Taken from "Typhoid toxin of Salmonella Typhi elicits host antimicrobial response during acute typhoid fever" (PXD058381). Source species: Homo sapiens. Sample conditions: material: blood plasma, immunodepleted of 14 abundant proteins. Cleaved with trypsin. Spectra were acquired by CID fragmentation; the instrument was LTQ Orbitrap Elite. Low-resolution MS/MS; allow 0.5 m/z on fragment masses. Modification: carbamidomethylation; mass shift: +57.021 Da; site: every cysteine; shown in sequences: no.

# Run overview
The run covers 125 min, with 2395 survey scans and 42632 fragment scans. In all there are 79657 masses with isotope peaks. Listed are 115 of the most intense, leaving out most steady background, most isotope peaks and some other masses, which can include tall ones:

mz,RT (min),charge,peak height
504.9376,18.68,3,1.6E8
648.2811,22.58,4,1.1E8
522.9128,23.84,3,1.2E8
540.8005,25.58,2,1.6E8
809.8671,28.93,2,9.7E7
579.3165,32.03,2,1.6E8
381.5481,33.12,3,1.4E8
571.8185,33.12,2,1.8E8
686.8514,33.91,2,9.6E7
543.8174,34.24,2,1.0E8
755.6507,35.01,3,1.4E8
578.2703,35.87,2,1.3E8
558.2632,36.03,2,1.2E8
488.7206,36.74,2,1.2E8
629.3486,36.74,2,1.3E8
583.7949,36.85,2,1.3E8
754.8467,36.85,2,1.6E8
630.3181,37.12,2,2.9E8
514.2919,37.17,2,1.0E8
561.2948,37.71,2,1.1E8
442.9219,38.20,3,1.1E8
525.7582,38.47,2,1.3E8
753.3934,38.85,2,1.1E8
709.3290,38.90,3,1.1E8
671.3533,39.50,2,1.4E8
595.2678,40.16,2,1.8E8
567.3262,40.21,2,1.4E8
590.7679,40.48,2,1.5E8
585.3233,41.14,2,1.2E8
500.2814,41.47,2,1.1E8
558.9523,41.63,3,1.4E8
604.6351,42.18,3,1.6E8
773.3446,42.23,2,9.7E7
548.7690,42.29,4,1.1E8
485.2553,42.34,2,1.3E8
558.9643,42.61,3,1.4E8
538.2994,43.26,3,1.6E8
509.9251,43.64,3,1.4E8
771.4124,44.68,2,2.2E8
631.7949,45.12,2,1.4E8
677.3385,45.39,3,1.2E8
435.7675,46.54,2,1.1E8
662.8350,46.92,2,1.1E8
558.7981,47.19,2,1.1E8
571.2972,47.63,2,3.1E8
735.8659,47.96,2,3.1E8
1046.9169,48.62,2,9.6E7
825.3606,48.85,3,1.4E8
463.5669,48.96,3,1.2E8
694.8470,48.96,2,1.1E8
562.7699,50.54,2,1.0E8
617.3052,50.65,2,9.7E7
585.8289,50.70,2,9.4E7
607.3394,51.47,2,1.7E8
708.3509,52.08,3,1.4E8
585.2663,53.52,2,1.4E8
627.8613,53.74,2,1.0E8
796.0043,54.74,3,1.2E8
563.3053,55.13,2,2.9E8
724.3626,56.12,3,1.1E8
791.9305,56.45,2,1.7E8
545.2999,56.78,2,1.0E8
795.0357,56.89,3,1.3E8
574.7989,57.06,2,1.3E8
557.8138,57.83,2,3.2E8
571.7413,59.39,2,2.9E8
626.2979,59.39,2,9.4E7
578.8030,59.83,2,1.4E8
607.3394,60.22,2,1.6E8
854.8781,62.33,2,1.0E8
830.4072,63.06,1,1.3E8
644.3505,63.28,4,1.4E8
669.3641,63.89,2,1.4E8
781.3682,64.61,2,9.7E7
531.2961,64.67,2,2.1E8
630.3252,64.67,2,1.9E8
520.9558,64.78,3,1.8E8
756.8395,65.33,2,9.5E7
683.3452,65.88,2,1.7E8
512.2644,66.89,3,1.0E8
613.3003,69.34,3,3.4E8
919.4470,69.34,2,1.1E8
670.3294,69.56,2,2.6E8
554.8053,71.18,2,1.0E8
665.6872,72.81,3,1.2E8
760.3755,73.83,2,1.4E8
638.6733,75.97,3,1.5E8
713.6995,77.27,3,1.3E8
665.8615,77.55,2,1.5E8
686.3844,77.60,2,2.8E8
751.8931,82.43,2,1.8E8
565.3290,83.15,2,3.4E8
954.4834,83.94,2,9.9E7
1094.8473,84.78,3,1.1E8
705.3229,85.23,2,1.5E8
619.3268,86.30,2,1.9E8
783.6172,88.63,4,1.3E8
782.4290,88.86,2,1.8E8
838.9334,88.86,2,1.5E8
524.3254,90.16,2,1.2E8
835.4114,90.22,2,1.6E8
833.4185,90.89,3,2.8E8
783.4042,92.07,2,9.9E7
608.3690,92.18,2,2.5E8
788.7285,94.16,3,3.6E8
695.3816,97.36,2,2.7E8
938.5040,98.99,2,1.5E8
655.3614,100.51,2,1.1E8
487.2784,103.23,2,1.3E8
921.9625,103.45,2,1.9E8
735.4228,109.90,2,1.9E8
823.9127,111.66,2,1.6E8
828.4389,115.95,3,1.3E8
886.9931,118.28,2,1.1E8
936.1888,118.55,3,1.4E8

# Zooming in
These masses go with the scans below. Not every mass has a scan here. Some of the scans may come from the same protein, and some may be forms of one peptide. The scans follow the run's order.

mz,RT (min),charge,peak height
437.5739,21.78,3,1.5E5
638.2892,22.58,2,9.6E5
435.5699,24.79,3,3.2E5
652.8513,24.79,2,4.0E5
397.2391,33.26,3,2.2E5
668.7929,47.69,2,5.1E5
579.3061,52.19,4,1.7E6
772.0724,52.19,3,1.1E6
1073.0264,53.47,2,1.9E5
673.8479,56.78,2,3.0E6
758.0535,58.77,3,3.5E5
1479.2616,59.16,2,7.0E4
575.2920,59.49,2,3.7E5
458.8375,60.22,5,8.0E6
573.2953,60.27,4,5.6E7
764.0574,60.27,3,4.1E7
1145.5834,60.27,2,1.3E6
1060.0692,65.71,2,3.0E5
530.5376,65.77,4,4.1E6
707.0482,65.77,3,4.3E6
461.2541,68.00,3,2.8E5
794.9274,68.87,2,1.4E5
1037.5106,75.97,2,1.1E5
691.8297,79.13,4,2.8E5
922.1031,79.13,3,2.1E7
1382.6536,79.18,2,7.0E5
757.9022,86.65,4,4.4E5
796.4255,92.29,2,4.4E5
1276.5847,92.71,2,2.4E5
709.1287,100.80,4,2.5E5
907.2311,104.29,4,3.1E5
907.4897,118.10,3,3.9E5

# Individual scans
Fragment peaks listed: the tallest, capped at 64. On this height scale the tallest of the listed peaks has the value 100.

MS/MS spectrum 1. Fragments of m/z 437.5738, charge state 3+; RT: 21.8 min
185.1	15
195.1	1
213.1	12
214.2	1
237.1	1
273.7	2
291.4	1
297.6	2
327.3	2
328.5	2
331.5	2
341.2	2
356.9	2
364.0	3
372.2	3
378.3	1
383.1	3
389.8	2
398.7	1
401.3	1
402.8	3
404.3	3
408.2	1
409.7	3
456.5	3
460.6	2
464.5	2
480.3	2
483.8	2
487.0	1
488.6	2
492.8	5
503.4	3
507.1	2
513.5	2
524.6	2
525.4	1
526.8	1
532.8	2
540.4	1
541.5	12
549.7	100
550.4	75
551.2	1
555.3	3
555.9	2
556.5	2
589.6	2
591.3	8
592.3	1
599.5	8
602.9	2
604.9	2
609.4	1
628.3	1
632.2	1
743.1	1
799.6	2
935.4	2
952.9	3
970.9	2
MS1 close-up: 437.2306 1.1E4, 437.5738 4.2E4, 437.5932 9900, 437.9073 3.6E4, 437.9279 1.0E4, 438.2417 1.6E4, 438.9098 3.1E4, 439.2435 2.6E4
Putative peptide: unidentified

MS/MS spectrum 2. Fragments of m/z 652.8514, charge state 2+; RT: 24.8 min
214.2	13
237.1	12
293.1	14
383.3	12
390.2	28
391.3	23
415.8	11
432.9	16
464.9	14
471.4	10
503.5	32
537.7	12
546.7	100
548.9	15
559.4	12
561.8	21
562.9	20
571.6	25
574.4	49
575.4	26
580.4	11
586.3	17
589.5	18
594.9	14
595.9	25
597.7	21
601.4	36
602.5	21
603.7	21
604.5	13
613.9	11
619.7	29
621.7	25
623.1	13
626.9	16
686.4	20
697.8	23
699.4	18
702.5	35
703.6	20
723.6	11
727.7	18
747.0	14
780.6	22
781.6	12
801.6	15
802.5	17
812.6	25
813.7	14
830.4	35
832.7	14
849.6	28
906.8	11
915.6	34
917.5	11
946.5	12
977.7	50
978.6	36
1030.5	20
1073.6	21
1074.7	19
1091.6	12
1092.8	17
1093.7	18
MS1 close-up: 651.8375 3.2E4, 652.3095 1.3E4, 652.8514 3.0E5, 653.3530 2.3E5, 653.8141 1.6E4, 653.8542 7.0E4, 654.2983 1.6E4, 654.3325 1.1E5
Putative peptide: NVNFQKAINEK - 99%
What each peak is: 214.2 (b2); 390.2 (y3); 415.8 (y7 2+); 503.5 (y4); 546.7 (y9 2+); 574.4 (y5); 586.3 (b5-NH3); 595.9 (y10 2+); 702.5 (y6); 703.6 (y6 13C); 802.5 (b7); 812.6 (y7-H2O); 813.7 (y7-H2O 13C); 830.4 (y7); 915.6 (b8); 977.7 (y8); 978.6 (y8 13C); 1073.6 (y9-H2O); 1091.6 (y9)

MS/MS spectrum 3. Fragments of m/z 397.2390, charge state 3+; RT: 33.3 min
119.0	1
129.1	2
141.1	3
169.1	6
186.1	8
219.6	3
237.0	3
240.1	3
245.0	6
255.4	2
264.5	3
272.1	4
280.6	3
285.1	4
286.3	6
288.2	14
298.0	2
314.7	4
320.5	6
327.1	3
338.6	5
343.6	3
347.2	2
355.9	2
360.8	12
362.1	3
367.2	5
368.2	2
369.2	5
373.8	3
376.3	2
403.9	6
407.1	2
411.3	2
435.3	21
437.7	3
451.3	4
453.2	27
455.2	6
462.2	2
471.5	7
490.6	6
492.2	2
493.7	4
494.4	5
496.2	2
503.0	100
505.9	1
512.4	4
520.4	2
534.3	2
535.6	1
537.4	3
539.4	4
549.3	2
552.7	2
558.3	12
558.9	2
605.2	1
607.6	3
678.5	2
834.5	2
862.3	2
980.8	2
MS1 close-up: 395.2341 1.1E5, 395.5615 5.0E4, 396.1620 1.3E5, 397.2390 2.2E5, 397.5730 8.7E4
Putative peptide: GQVVKGSVFLR - 99%
What each peak is: 169.1 (b2-NH3); 186.1 (b2); 288.2 (y2); 367.2 (b4-NH3); 368.2 (b4-NH3 13C); 403.9 (y7 2+); 435.3 (y3); 453.2 (y8 2+); 503.0 (y9 2+); 512.4 (b5); 534.3 (y4); 558.3 (y10-NH3 2+ or y10-H2O 2+)

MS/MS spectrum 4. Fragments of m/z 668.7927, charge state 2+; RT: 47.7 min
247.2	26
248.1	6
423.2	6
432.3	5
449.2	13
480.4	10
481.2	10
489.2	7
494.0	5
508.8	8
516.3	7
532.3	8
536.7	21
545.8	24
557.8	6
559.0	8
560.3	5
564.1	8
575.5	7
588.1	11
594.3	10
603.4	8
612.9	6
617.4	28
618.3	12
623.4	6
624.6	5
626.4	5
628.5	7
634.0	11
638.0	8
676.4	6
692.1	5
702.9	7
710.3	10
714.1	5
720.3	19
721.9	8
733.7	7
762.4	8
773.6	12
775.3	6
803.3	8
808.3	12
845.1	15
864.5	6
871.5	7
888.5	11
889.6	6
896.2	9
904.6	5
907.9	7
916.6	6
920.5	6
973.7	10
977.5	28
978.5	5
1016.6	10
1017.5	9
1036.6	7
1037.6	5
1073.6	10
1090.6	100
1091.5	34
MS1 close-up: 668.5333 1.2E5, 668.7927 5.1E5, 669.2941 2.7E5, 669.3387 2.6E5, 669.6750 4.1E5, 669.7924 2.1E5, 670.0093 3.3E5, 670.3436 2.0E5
Putative peptide: CCQDGVTRLPM - 99%
What each peak is: 247.2 (y2); 432.3 (b3-NH3); 449.2 (b3); 508.8 (y9 2+); 516.3 (y4); 545.8 (b9 2+); 594.3 (b10 2+); 617.4 (y5); 618.3 (y5 13C); 720.3 (b6); 773.6 (y7); 803.3 (b7-H2O); 871.5 (y8-NH3); 888.5 (y8); 889.6 (y8 13C); 977.5 (b8); 978.5 (b8 13C); 1016.6 (y9); 1090.6 (b9); 1091.5 (b9 13C)

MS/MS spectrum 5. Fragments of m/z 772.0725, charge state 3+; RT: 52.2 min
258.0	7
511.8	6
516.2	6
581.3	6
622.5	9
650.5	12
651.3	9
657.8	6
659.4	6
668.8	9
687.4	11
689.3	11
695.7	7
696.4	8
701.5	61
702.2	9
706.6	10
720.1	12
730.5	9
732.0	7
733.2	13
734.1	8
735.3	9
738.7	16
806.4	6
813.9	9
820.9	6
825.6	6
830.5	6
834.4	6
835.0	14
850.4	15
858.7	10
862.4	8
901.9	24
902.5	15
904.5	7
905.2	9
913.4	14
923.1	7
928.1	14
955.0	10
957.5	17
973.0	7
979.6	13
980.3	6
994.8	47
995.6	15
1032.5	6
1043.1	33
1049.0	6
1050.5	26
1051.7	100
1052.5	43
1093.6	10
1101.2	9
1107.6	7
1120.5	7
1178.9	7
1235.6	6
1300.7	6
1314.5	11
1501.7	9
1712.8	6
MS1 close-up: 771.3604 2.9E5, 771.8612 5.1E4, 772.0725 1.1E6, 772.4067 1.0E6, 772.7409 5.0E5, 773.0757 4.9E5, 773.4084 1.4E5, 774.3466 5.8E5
Putative peptide: LVNGQSHISLSKAEFQDALEK - 99%
What each peak is: 258.0 (y2-H2O); 516.2 (b10-H2O 2+); 659.4 (b13-H2O 2+); 668.8 (b13 2+); 701.5 (y19 3+); 733.2 (b14 2+ or y13 2+); 806.4 (b15 2+); 850.4 (y7); 858.7 (y15 2+); 901.9 (y16 2+); 928.1 (b17 2+); 957.5 (y17-NH3 2+ or y17-H2O 2+); 979.6 (y8); 994.8 (y18 2+); 1050.5 (y9); 1051.7 (y19 2+); 1101.2 (y20 2+)

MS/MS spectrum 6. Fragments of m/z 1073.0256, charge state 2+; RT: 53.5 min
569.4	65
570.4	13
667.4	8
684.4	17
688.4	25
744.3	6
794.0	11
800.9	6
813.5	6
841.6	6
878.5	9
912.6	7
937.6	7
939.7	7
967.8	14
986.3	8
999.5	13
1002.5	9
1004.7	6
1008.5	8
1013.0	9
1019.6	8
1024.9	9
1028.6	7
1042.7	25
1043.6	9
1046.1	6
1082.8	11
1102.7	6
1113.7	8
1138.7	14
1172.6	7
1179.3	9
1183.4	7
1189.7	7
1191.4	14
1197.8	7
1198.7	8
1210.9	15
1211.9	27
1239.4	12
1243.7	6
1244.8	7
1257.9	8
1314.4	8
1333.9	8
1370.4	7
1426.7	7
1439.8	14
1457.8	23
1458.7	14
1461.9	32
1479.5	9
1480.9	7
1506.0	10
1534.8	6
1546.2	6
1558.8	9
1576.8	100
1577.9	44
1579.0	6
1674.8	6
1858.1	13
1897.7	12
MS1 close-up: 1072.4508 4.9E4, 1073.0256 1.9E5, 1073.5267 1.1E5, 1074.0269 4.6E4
Putative peptide: MRPSTDTITVMVEN(+0.98)SHGLR - 98%
What each peak is: 569.4 (y5); 570.4 (y5 13C); 667.4 (y6-NH3); 684.4 (y6); 688.4 (b6); 813.5 (y7); 912.6 (y8); 1043.6 (y9); 1102.7 (b10); 1243.7 (y11); 1439.8 (y13-H2O); 1457.8 (y13); 1458.7 (y13 13C); 1461.9 (b13); 1558.8 (b14-H2O); 1576.8 (b14); 1577.9 (b14 13C); 1858.1 (y17)

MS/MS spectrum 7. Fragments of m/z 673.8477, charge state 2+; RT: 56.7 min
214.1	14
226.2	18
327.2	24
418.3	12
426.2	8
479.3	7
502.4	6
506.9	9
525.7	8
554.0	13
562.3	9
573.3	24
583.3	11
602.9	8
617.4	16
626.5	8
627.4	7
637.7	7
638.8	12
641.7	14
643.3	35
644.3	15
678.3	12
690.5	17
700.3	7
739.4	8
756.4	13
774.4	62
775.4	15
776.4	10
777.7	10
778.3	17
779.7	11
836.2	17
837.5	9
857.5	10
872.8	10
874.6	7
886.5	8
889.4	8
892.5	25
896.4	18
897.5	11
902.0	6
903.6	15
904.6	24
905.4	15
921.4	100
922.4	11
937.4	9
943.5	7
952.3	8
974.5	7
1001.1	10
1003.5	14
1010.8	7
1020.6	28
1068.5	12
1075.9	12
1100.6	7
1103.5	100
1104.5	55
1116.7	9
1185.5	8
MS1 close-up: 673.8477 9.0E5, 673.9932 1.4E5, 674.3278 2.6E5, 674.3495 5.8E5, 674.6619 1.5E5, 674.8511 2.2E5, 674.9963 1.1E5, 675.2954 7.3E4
Putative peptide: (+27.99)-GQIVFMNREPK - 85%
What each peak is: 214.1 (b2); 226.2 (y2-H2O); 327.2 (b3); 426.2 (b4); 573.3 (b5); 643.3 (y5); 644.3 (y5 13C); 774.4 (y6); 775.4 (y6 13C); 921.4 (y7); 922.4 (y7 13C); 974.5 (b8); 1003.5 (y8-NH3); 1020.6 (y8); 1103.5 (b9); 1104.5 (b9 13C)

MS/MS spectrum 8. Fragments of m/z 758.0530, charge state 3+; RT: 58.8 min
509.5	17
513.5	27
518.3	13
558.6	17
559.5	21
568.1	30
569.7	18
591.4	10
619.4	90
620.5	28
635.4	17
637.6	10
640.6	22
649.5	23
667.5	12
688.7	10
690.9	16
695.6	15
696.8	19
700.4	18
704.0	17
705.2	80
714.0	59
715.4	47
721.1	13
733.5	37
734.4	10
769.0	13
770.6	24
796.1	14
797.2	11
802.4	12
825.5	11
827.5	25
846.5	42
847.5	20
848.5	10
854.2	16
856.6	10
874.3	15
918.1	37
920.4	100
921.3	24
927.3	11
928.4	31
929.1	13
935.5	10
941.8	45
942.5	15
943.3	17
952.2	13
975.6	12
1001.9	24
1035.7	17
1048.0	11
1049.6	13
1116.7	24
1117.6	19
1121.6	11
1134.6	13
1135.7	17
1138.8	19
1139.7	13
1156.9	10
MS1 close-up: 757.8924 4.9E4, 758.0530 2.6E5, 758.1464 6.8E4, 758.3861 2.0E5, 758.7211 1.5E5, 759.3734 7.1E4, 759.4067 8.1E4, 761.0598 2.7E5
Putative peptide: EGAIHREELVYELNPLD(-18.01)HR - 35%
What each peak is: 518.3 (b9 2+); 568.1 (b10 2+); 619.4 (y5); 620.5 (y5 13C); 649.5 (b11 2+); 714.0 (b12 2+); 715.4 (y18 3+ or y6-H2O); 733.5 (y6); 734.4 (y6 13C); 770.6 (b13 2+); 827.5 (b14 2+); 846.5 (y7); 847.5 (y7 13C); 975.6 (y8); 1035.7 (b9); 1049.6 (b18 2+); 1134.6 (b10)

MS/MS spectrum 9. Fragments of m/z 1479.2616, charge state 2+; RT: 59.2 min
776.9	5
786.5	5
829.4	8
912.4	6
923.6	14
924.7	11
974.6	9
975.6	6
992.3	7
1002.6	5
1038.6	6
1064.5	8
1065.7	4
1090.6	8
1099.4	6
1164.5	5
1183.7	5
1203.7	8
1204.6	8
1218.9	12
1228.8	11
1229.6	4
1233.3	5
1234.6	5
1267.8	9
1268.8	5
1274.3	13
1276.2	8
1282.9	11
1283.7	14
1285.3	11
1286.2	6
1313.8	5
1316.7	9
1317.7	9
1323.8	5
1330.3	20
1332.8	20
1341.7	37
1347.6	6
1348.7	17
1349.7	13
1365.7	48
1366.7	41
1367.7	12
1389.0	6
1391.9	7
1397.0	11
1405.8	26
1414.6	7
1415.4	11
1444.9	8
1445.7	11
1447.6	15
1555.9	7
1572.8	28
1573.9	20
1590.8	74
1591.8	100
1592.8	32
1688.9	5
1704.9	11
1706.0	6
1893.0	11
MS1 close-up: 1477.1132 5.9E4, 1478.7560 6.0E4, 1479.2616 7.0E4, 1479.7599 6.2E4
Putative peptide: YLDKTEQWSTLPPETKDHAVDLIQK selected as M+2 - 90%
What each peak is: 786.5 (y7); 923.6 (y8); 924.7 (y8 13C); 1038.6 (y9); 1064.5 (b8); 1218.9 (y21 2+); 1234.6 (b10-H2O); 1267.8 (y11); 1268.8 (y11 13C); 1282.9 (y22 2+); 1347.6 (b11-H2O); 1348.7 (b11-NH3); 1349.7 (b11-NH3 13C); 1365.7 (b11); 1366.7 (b11 13C); 1397.0 (y24 2+ or y12); 1444.9 (b12-H2O); 1445.7 (b12-NH3); 1572.8 (y14-H2O); 1573.9 (y14-H2O 13C); 1590.8 (y14); 1688.9 (b14)

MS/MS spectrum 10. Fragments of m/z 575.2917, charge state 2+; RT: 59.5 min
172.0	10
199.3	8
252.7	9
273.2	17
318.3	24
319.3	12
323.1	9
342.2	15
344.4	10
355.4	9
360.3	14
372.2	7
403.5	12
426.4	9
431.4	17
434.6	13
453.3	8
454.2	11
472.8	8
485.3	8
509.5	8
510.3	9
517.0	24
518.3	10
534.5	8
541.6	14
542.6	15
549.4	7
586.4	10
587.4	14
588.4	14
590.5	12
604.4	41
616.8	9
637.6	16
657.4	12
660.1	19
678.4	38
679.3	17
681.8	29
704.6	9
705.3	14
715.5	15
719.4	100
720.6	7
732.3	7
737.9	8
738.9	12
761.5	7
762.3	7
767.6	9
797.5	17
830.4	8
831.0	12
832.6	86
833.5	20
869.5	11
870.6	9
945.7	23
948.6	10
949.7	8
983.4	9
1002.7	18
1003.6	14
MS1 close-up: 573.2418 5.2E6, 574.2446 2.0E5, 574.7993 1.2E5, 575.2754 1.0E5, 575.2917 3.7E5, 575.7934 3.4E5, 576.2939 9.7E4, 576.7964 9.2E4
Putative peptide: FGLLDEDGK(+27.99)K - 85%
What each peak is: 318.3 (b3); 360.3 (y3 or y6 2+); 403.5 (a4); 431.4 (b4); 586.4 (y5-H2O); 587.4 (y5-NH3); 604.4 (y5); 657.4 (b6-H2O); 719.4 (y6); 832.6 (y7); 833.5 (y7 13C); 945.7 (y8); 1002.7 (y9)

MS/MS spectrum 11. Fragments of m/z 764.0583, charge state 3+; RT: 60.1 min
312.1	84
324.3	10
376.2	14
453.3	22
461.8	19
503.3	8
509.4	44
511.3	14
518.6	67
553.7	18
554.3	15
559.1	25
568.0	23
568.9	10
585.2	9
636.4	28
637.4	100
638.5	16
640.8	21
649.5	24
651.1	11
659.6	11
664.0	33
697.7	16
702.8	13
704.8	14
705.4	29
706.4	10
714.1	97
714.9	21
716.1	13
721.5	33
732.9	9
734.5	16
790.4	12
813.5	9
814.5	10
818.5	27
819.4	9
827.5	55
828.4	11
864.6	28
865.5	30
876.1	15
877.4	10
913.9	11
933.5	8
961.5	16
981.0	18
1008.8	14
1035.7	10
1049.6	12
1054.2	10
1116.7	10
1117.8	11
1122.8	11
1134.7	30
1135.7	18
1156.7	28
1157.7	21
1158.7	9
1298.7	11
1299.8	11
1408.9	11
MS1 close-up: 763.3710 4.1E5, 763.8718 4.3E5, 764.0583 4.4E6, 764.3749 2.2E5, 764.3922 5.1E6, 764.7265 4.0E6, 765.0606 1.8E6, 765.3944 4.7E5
Putative peptide: EGAIHREELVYELNPLDHR - 99%
What each peak is: 312.1 (y2); 376.2 (y6 2+); 461.8 (b8 2+); 509.4 (b9-H2O 2+); 518.6 (b9 2+); 559.1 (b10-H2O 2+); 568.0 (b10 2+); 636.4 (a6); 637.4 (y5); 638.5 (y5 13C); 649.5 (b11 2+); 714.1 (b12 2+); 721.5 (y18 3+); 734.5 (y6-NH3); 818.5 (b14-H2O 2+); 827.5 (b14 2+); 864.6 (y7); 876.1 (b15 2+); 981.0 (b17-H2O 2+); 1035.7 (b9); 1049.6 (b18-H2O 2+); 1134.7 (b10); 1135.7 (b10 13C); 1156.7 (y9); 1157.7 (y9 13C)

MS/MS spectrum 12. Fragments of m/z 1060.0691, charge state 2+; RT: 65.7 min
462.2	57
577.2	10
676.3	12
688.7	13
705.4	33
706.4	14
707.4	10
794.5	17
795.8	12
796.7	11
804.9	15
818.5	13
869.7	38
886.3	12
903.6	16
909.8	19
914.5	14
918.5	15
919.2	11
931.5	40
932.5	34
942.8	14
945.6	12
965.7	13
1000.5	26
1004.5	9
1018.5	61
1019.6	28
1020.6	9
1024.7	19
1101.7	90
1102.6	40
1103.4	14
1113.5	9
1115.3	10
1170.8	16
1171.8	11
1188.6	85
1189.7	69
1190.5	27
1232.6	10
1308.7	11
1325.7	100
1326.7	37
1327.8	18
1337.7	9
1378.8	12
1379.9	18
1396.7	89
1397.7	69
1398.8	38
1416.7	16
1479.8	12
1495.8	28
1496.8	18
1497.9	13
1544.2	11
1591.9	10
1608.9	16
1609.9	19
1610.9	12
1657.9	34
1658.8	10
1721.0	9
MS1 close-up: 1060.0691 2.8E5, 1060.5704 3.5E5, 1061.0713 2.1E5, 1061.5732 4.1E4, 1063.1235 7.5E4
Putative peptide: GPEVQLVAHSPWLKDSLSR - 99%
What each peak is: 462.2 (y4); 577.2 (y5); 705.4 (y6); 794.5 (b8); 804.9 (y14 2+); 818.5 (y7); 914.5 (b9-NH3); 918.5 (y16 2+); 931.5 (b9); 1000.5 (b10-H2O); 1004.5 (y8); 1018.5 (b10); 1019.6 (b10 13C); 1101.7 (y9); 1102.6 (y9 13C); 1188.6 (y10); 1189.7 (y10 13C); 1325.7 (y11); 1326.7 (y11 13C); 1396.7 (y12); 1397.7 (y12 13C); 1495.8 (y13); 1496.8 (y13 13C); 1591.9 (y14-NH3); 1608.9 (y14); 1609.9 (y14 13C); 1657.9 (b15); 1658.8 (b15 13C)

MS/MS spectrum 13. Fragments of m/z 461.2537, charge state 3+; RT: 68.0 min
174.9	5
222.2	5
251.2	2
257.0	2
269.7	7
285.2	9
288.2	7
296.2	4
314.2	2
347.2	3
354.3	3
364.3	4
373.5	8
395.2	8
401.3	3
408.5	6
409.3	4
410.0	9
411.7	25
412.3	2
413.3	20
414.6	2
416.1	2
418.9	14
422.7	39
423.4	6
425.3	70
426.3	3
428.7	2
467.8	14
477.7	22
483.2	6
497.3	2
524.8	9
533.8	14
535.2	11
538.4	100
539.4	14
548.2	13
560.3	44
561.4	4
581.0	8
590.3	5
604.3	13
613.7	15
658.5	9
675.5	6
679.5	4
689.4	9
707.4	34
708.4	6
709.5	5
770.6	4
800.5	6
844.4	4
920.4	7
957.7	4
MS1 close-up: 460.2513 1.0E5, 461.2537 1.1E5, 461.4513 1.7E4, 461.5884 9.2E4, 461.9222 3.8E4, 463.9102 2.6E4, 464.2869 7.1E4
Putative peptide: (+27.99)-VFREFHLHLR - 90%
What each peak is: 269.7 (y4 2+); 288.2 (y2); 354.3 (b5 2+); 411.7 (y6 2+); 413.3 (b3-H2O); 418.9 (y9 3+); 422.7 (b6 2+); 425.3 (y3); 426.3 (y3 13C); 538.4 (y4); 539.4 (y4 13C); 548.2 (b8 2+); 560.3 (b4); 561.4 (b4 13C); 604.3 (b9 2+); 675.5 (y5); 689.4 (b5-H2O); 707.4 (b5); 708.4 (b5 13C); 844.4 (b6); 957.7 (b7)

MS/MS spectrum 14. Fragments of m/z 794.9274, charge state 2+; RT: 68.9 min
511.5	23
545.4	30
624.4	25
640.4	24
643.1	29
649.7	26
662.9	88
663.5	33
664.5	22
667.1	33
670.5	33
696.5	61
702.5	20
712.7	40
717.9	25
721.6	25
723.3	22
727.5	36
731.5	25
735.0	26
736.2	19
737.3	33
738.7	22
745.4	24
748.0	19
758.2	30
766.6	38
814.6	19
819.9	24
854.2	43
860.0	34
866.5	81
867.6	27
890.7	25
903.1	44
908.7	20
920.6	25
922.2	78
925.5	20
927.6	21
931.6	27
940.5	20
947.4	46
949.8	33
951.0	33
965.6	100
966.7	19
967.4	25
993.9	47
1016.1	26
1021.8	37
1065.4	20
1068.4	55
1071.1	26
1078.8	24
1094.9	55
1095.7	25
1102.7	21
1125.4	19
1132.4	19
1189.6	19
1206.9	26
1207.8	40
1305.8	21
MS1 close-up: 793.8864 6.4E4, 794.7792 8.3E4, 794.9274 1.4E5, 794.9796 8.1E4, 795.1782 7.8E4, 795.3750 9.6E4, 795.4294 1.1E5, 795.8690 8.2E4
Putative peptide: GPEVQLVAHS(+27.99)PWLK - 45% / GPEVQLVAHSPWLK(+27.99) - 40%
What each peak is (top candidate): 511.5 (b5); 624.4 (b6); 640.4 (y5-H2O); 717.9 (y12 2+); 723.3 (b7); 766.6 (y13 2+); 866.5 (y7); 867.6 (y7 13C); 931.6 (b9); 965.6 (y8); 966.7 (y8 13C); 1078.8 (y9); 1125.4 (b11-H2O); 1189.6 (y10-NH3); 1206.9 (y10); 1305.8 (y11)

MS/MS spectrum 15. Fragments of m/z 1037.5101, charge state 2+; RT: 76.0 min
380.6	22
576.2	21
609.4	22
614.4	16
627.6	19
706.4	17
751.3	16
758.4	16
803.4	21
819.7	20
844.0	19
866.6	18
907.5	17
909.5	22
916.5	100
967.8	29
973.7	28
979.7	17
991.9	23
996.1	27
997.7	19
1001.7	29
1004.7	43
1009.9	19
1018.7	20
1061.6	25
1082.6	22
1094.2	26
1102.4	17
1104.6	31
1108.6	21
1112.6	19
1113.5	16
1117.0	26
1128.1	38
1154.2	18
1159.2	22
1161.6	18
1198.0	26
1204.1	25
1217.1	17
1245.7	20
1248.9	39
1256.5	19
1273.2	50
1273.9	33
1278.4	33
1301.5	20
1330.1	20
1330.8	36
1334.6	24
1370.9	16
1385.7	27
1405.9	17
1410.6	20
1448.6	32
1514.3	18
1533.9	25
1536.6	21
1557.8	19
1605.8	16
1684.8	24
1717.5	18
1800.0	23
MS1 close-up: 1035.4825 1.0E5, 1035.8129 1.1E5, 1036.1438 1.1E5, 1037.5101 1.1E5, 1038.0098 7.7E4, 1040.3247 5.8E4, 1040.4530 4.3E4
Putative peptide: (+27.99)-VDVQAGACEGKLELSVDGAK - 80%
What each peak is: 576.2 (y6); 803.4 (y16 2+); 916.5 (y18 2+); 1245.7 (y12); 1256.5 (b12); 1385.7 (b13); 1405.9 (y13); 1533.9 (y15); 1684.8 (b16); 1800.0 (b17)

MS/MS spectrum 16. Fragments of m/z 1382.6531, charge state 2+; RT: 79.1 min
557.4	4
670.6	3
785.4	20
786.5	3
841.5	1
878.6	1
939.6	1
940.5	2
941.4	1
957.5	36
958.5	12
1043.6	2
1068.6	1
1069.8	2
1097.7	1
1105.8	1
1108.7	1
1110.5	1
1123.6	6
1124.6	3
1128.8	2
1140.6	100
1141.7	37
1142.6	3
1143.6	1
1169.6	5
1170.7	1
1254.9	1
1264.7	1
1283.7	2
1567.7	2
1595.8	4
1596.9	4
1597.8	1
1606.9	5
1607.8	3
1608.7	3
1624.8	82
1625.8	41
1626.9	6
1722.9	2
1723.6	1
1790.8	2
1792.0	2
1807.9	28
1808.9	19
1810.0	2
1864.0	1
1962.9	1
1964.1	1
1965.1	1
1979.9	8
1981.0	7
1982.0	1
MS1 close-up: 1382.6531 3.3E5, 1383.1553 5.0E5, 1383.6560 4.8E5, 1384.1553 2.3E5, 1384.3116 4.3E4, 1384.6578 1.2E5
Putative peptide: GRTLEIPGNSDPNMIPDGDFNSYVR - 90%
What each peak is: 557.4 (b5); 670.6 (b6); 785.4 (y6); 786.5 (y6 13C); 957.5 (y8); 958.5 (y8 13C); 1123.6 (b11-NH3); 1124.6 (b11-NH3 13C); 1140.6 (b11); 1141.7 (b11 13C); 1169.6 (y10); 1170.7 (y10 13C); 1595.8 (b15); 1596.9 (b15 13C); 1606.9 (y14-H2O); 1624.8 (y14); 1625.8 (y14 13C); 1722.9 (y15-NH3); 1790.8 (b17-NH3); 1792.0 (b17-NH3 13C); 1807.9 (b17); 1808.9 (b17 13C)

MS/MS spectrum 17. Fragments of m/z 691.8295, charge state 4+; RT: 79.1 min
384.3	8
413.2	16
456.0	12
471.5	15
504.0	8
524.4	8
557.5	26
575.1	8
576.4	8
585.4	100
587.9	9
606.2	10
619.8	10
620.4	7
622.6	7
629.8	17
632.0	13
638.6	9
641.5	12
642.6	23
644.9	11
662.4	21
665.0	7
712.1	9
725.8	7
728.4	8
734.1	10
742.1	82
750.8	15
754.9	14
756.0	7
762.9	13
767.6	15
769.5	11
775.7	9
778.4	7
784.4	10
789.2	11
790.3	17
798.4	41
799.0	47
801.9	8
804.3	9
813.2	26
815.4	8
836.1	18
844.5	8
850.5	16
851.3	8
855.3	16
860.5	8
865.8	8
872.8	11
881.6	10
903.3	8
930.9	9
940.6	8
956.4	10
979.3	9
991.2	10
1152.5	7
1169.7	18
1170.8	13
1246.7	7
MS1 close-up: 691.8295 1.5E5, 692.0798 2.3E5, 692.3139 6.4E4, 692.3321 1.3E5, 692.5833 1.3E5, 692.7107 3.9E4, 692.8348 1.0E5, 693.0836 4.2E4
Putative peptide: GRTLEIPGNSDPNMIPDGDFNSYVR - 90%
What each peak is: 413.2 (b8 2+); 524.4 (y4); 557.5 (b5); 585.4 (y10 2+); 619.8 (b12 2+); 620.4 (y5-H2O); 638.6 (y5); 742.1 (b14 2+); 767.6 (b7); 798.4 (b15 2+); 813.2 (y14 2+); 940.6 (y8-NH3); 1152.5 (y10-NH3); 1169.7 (y10); 1170.8 (y10 13C)

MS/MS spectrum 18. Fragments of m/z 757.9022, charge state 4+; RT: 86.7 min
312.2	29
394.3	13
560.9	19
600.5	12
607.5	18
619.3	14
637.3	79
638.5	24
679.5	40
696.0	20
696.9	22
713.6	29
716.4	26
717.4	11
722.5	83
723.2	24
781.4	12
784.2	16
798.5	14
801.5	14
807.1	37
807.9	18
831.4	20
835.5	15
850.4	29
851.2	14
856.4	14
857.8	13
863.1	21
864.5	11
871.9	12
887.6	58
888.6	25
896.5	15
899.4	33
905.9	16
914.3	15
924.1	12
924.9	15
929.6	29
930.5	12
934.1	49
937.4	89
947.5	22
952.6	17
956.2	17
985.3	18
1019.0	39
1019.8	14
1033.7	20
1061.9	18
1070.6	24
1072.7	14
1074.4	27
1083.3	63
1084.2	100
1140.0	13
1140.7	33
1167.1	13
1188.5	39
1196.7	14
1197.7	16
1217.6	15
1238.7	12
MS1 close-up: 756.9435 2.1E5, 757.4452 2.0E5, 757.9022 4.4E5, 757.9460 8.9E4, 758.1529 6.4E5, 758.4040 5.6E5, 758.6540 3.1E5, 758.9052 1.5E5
Putative peptide: no reliable match

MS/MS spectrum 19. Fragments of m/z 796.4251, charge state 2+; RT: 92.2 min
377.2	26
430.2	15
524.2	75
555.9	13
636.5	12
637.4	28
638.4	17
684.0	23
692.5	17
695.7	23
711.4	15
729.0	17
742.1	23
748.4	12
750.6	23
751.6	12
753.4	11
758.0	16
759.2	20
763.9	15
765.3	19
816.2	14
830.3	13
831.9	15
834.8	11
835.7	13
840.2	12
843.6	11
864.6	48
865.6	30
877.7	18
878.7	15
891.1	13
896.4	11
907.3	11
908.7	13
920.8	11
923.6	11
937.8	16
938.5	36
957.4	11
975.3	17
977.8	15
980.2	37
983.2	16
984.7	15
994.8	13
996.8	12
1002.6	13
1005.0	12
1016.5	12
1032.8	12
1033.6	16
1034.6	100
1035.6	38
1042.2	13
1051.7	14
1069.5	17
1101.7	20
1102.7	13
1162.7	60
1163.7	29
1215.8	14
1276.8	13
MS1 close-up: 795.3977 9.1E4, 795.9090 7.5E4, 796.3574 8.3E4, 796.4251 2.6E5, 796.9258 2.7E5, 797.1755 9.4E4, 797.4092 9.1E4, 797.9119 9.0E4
Putative peptide: TTNIQGINLLFSS(+27.99)R - 45% / TTNIQGINLLFS(+27.99)SR - 45%
What each peak is (top candidate): 377.2 (y3); 430.2 (b4); 524.2 (y4); 637.4 (y5); 711.4 (b7-NH3); 750.6 (y6); 751.6 (y6 13C); 864.6 (y7); 865.6 (y7 13C); 938.5 (b9-NH3); 977.8 (y8); 1034.6 (y9); 1035.6 (y9 13C); 1162.7 (y10); 1163.7 (y10 13C); 1215.8 (b11)

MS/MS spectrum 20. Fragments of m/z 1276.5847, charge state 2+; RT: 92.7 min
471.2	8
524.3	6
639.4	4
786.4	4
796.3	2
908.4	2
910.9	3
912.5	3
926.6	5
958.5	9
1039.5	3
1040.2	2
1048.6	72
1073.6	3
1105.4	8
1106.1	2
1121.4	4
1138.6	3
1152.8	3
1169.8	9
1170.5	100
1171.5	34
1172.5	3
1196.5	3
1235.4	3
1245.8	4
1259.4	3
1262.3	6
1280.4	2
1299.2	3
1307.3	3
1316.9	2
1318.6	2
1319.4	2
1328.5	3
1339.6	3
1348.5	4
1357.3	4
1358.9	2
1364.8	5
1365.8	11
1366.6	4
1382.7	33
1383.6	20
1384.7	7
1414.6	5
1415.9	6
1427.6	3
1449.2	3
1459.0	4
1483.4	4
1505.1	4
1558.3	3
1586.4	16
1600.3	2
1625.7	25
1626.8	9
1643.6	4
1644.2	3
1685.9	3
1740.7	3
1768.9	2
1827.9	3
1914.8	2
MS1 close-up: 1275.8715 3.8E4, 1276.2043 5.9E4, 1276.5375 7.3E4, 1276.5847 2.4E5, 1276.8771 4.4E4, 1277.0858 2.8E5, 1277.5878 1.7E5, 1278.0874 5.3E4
Putative peptide: TLEIPGNSDPNMIPDGDFN(+0.98)SYVR - 90%
What each peak is: 524.3 (y4); 639.4 (y5); 786.4 (y6); 958.5 (y8); 1048.6 (y19 2+); 1073.6 (y9); 1105.4 (y20 2+); 1138.6 (b11); 1169.8 (y21 2+); 1170.5 (y10); 1171.5 (y10 13C); 1365.8 (b13-NH3); 1366.6 (b13-NH3 13C); 1382.7 (b13); 1383.6 (b13 13C); 1414.6 (y12); 1625.7 (y14); 1626.8 (y14 13C); 1740.7 (y15); 1827.9 (y16)

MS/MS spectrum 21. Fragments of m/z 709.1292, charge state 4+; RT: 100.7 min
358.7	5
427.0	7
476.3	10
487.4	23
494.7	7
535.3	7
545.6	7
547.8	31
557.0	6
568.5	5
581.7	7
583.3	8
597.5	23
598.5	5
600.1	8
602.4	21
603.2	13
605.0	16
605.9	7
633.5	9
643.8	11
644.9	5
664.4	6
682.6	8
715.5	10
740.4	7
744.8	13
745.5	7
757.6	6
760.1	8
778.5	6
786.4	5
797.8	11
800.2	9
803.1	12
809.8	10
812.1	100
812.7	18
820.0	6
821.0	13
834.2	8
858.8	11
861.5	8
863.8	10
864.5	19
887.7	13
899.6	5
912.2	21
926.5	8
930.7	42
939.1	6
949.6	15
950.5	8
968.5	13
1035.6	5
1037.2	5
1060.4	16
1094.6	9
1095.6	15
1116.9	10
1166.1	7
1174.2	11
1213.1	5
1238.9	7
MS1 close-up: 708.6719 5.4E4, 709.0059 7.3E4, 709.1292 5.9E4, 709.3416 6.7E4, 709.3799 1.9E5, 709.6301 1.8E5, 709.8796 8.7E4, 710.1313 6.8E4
Putative peptide: (+27.99)-ITPGKPYILTVPGHLDEMQLDIQAR - 55% / IT(+27.99)PGKPYILTVPGHLDEMQLDIQAR - 5%
What each peak is (top candidate): 487.4 (y4); 547.8 (b10-H2O 2+); 557.0 (b10 2+); 602.4 (y5); 715.5 (y6); 803.1 (y14-H2O 2+); 812.1 (y14 2+); 821.0 (b22 3+); 861.5 (y15 2+); 863.8 (b23 3+); 864.5 (y23 3+); 912.2 (y16 2+); 930.7 (b17 2+); 968.5 (y17 2+); 1060.4 (b19 2+); 1094.6 (b10-H2O); 1095.6 (b10-NH3); 1116.9 (b20 2+); 1174.2 (b21 2+)

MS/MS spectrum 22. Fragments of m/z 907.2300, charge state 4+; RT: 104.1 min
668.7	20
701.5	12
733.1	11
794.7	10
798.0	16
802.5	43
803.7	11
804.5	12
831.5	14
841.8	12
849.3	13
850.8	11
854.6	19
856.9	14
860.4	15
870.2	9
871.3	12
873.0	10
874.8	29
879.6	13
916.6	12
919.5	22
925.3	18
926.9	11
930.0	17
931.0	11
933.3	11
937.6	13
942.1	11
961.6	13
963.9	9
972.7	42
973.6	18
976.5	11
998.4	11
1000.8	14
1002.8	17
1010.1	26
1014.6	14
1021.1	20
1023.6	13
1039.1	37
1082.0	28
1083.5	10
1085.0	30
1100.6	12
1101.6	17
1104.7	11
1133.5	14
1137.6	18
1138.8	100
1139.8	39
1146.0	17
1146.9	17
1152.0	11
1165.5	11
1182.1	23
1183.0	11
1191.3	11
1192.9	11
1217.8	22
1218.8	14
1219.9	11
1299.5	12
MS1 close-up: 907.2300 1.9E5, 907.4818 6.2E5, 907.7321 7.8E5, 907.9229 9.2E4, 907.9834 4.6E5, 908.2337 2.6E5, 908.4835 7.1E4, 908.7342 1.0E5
Putative peptide: LVNGQSHISLSKAEFQDALEKLNMGITDLQGLR - 99%
What each peak is: 668.7 (b13 2+); 701.5 (y6); 733.1 (b14 2+); 802.5 (y7); 803.7 (y7 13C); 963.9 (b18 2+); 972.7 (y9); 973.6 (y9 13C); 1039.1 (y28 3+); 1138.8 (y31 3+); 1182.1 (y21 2+); 1217.8 (y11); 1218.8 (y11 13C)

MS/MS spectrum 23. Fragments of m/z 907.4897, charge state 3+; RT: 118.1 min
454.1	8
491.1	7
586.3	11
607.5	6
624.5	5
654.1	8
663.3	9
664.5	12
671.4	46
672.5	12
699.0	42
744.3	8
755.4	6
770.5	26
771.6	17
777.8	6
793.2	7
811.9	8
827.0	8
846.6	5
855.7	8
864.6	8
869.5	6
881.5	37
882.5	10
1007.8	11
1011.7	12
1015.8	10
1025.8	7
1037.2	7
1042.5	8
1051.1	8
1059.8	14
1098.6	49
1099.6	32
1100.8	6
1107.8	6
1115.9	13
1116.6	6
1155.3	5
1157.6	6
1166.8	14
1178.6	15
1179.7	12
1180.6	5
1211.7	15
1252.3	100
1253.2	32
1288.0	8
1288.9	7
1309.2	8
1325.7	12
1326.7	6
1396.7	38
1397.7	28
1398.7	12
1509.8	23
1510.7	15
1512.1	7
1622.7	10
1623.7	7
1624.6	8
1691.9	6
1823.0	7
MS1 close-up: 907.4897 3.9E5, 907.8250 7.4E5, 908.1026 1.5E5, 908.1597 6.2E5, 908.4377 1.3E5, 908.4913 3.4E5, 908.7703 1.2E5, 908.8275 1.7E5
Putative peptide: (+27.99)-VDFTLSSERDFALLSLQVPLKDAK - 60% / VDFT(+27.99)LSSERDFALLSLQVPLKDAK - 25%
What each peak is (top candidate): 586.3 (b5-H2O); 654.1 (y12-H2O 2+); 663.3 (y12 2+ or b11 2+); 671.4 (y6); 672.5 (y6 13C); 744.3 (y20 3+); 755.4 (b13 2+); 770.5 (y7); 777.8 (y21 3+); 811.9 (b14 2+); 827.0 (y22 3+); 846.6 (b15-H2O 2+); 855.7 (b15 2+); 881.5 (y8-NH3); 882.5 (y8-NH3 13C); 1011.7 (y9); 1015.8 (y18 2+); 1025.8 (b18 2+); 1098.6 (y10); 1099.6 (y10 13C); 1115.9 (y20 2+); 1178.6 (b10); 1179.7 (b10 13C); 1211.7 (y11); 1252.3 (b22 2+); 1325.7 (b11); 1326.7 (b11 13C); 1396.7 (b12); 1397.7 (b12 13C); 1509.8 (b13); 1510.7 (b13 13C); 1622.7 (b14); 1623.7 (b14 13C); 1691.9 (b15-H2O); 1823.0 (b16)

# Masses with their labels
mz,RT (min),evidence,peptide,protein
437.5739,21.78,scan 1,no label,-
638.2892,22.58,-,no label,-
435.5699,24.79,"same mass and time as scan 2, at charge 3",NVNFQKAINEK,C4B (or a close relative)
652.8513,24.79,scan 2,NVNFQKAINEK,C4B (or a close relative)
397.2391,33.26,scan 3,GQVVKGSVFLR,C4B (or a close relative)
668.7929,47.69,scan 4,CCQDGVTRLPM,C4B (or a close relative)
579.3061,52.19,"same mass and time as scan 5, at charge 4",LVNGQSHISLSKAEFQDALEK,C4B (or a close relative)
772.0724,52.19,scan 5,LVNGQSHISLSKAEFQDALEK,C4B (or a close relative)
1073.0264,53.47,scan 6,MRPSTDTITVMVEN(+0.98)SHGLR,C4B (or a close relative)
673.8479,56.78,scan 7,(+27.99)-GQIVFMNREPK,C4B (or a close relative)
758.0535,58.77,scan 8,EGAIHREELVYELNPLD(-18.01)HR (only a guess),"C4B (or a close relative), if the peptide is right"
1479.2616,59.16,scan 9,YLDKTEQWSTLPPETKDHAVDLIQK selected as M+2,C4B (or a close relative)
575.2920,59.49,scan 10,FGLLDEDGK(+27.99)K,C4B (or a close relative)
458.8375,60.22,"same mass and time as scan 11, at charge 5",EGAIHREELVYELNPLDHR,C4B (or a close relative)
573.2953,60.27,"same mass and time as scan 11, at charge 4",EGAIHREELVYELNPLDHR,C4B (or a close relative)
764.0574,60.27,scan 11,EGAIHREELVYELNPLDHR,C4B (or a close relative)
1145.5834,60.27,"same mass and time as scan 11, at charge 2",EGAIHREELVYELNPLDHR,C4B (or a close relative)
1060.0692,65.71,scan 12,GPEVQLVAHSPWLKDSLSR,C4B (or a close relative)
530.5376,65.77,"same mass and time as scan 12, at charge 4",GPEVQLVAHSPWLKDSLSR,C4B (or a close relative)
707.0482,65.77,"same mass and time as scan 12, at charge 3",GPEVQLVAHSPWLKDSLSR,C4B (or a close relative)
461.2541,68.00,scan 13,(+27.99)-VFREFHLHLR,C4B (or a close relative)
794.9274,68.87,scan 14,GPEVQLVAHS(+27.99)PWLK (site uncertain),C4B (or a close relative)
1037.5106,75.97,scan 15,(+27.99)-VDVQAGACEGKLELSVDGAK (uncertain),"C4B (or a close relative), if the peptide is right"
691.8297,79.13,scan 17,GRTLEIPGNSDPNMIPDGDFNSYVR,C4B (or a close relative)
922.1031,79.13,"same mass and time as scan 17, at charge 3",GRTLEIPGNSDPNMIPDGDFNSYVR,C4B (or a close relative)
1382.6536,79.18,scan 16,GRTLEIPGNSDPNMIPDGDFNSYVR,C4B (or a close relative)
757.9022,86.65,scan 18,no label,-
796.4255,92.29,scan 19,TTNIQGINLLFSS(+27.99)R (site uncertain),C4B (or a close relative)
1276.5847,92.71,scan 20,TLEIPGNSDPNMIPDGDFN(+0.98)SYVR,C4B (or a close relative)
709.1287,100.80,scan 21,(+27.99)-ITPGKPYILTVPGHLDEMQLDIQAR (uncertain),"C4B (or a close relative), if the peptide is right"
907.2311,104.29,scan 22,LVNGQSHISLSKAEFQDALEKLNMGITDLQGLR,C4B (or a close relative)
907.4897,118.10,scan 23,(+27.99)-VDFTLSSERDFALLSLQVPLKDAK (site uncertain),C4B (or a close relative)

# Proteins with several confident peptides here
- Scans 2, 3, 4, 5, 6, 7, 9, 10, 11, 12, 13, 14, 16, 17, 19, 20, 22 and 23: 17 peptides of Complement C4-B (C4B, P0C0L5). These scans cover residues 49-59, 72-95, 105-137, 167-185, 284-293, 305-337, 513-523, 680-690, 702-712, 829-838, 936-979 and 1027-1051 of its 1744 residues. Each could also come from a close relative. Scans 8, 15 and 21 may belong here too.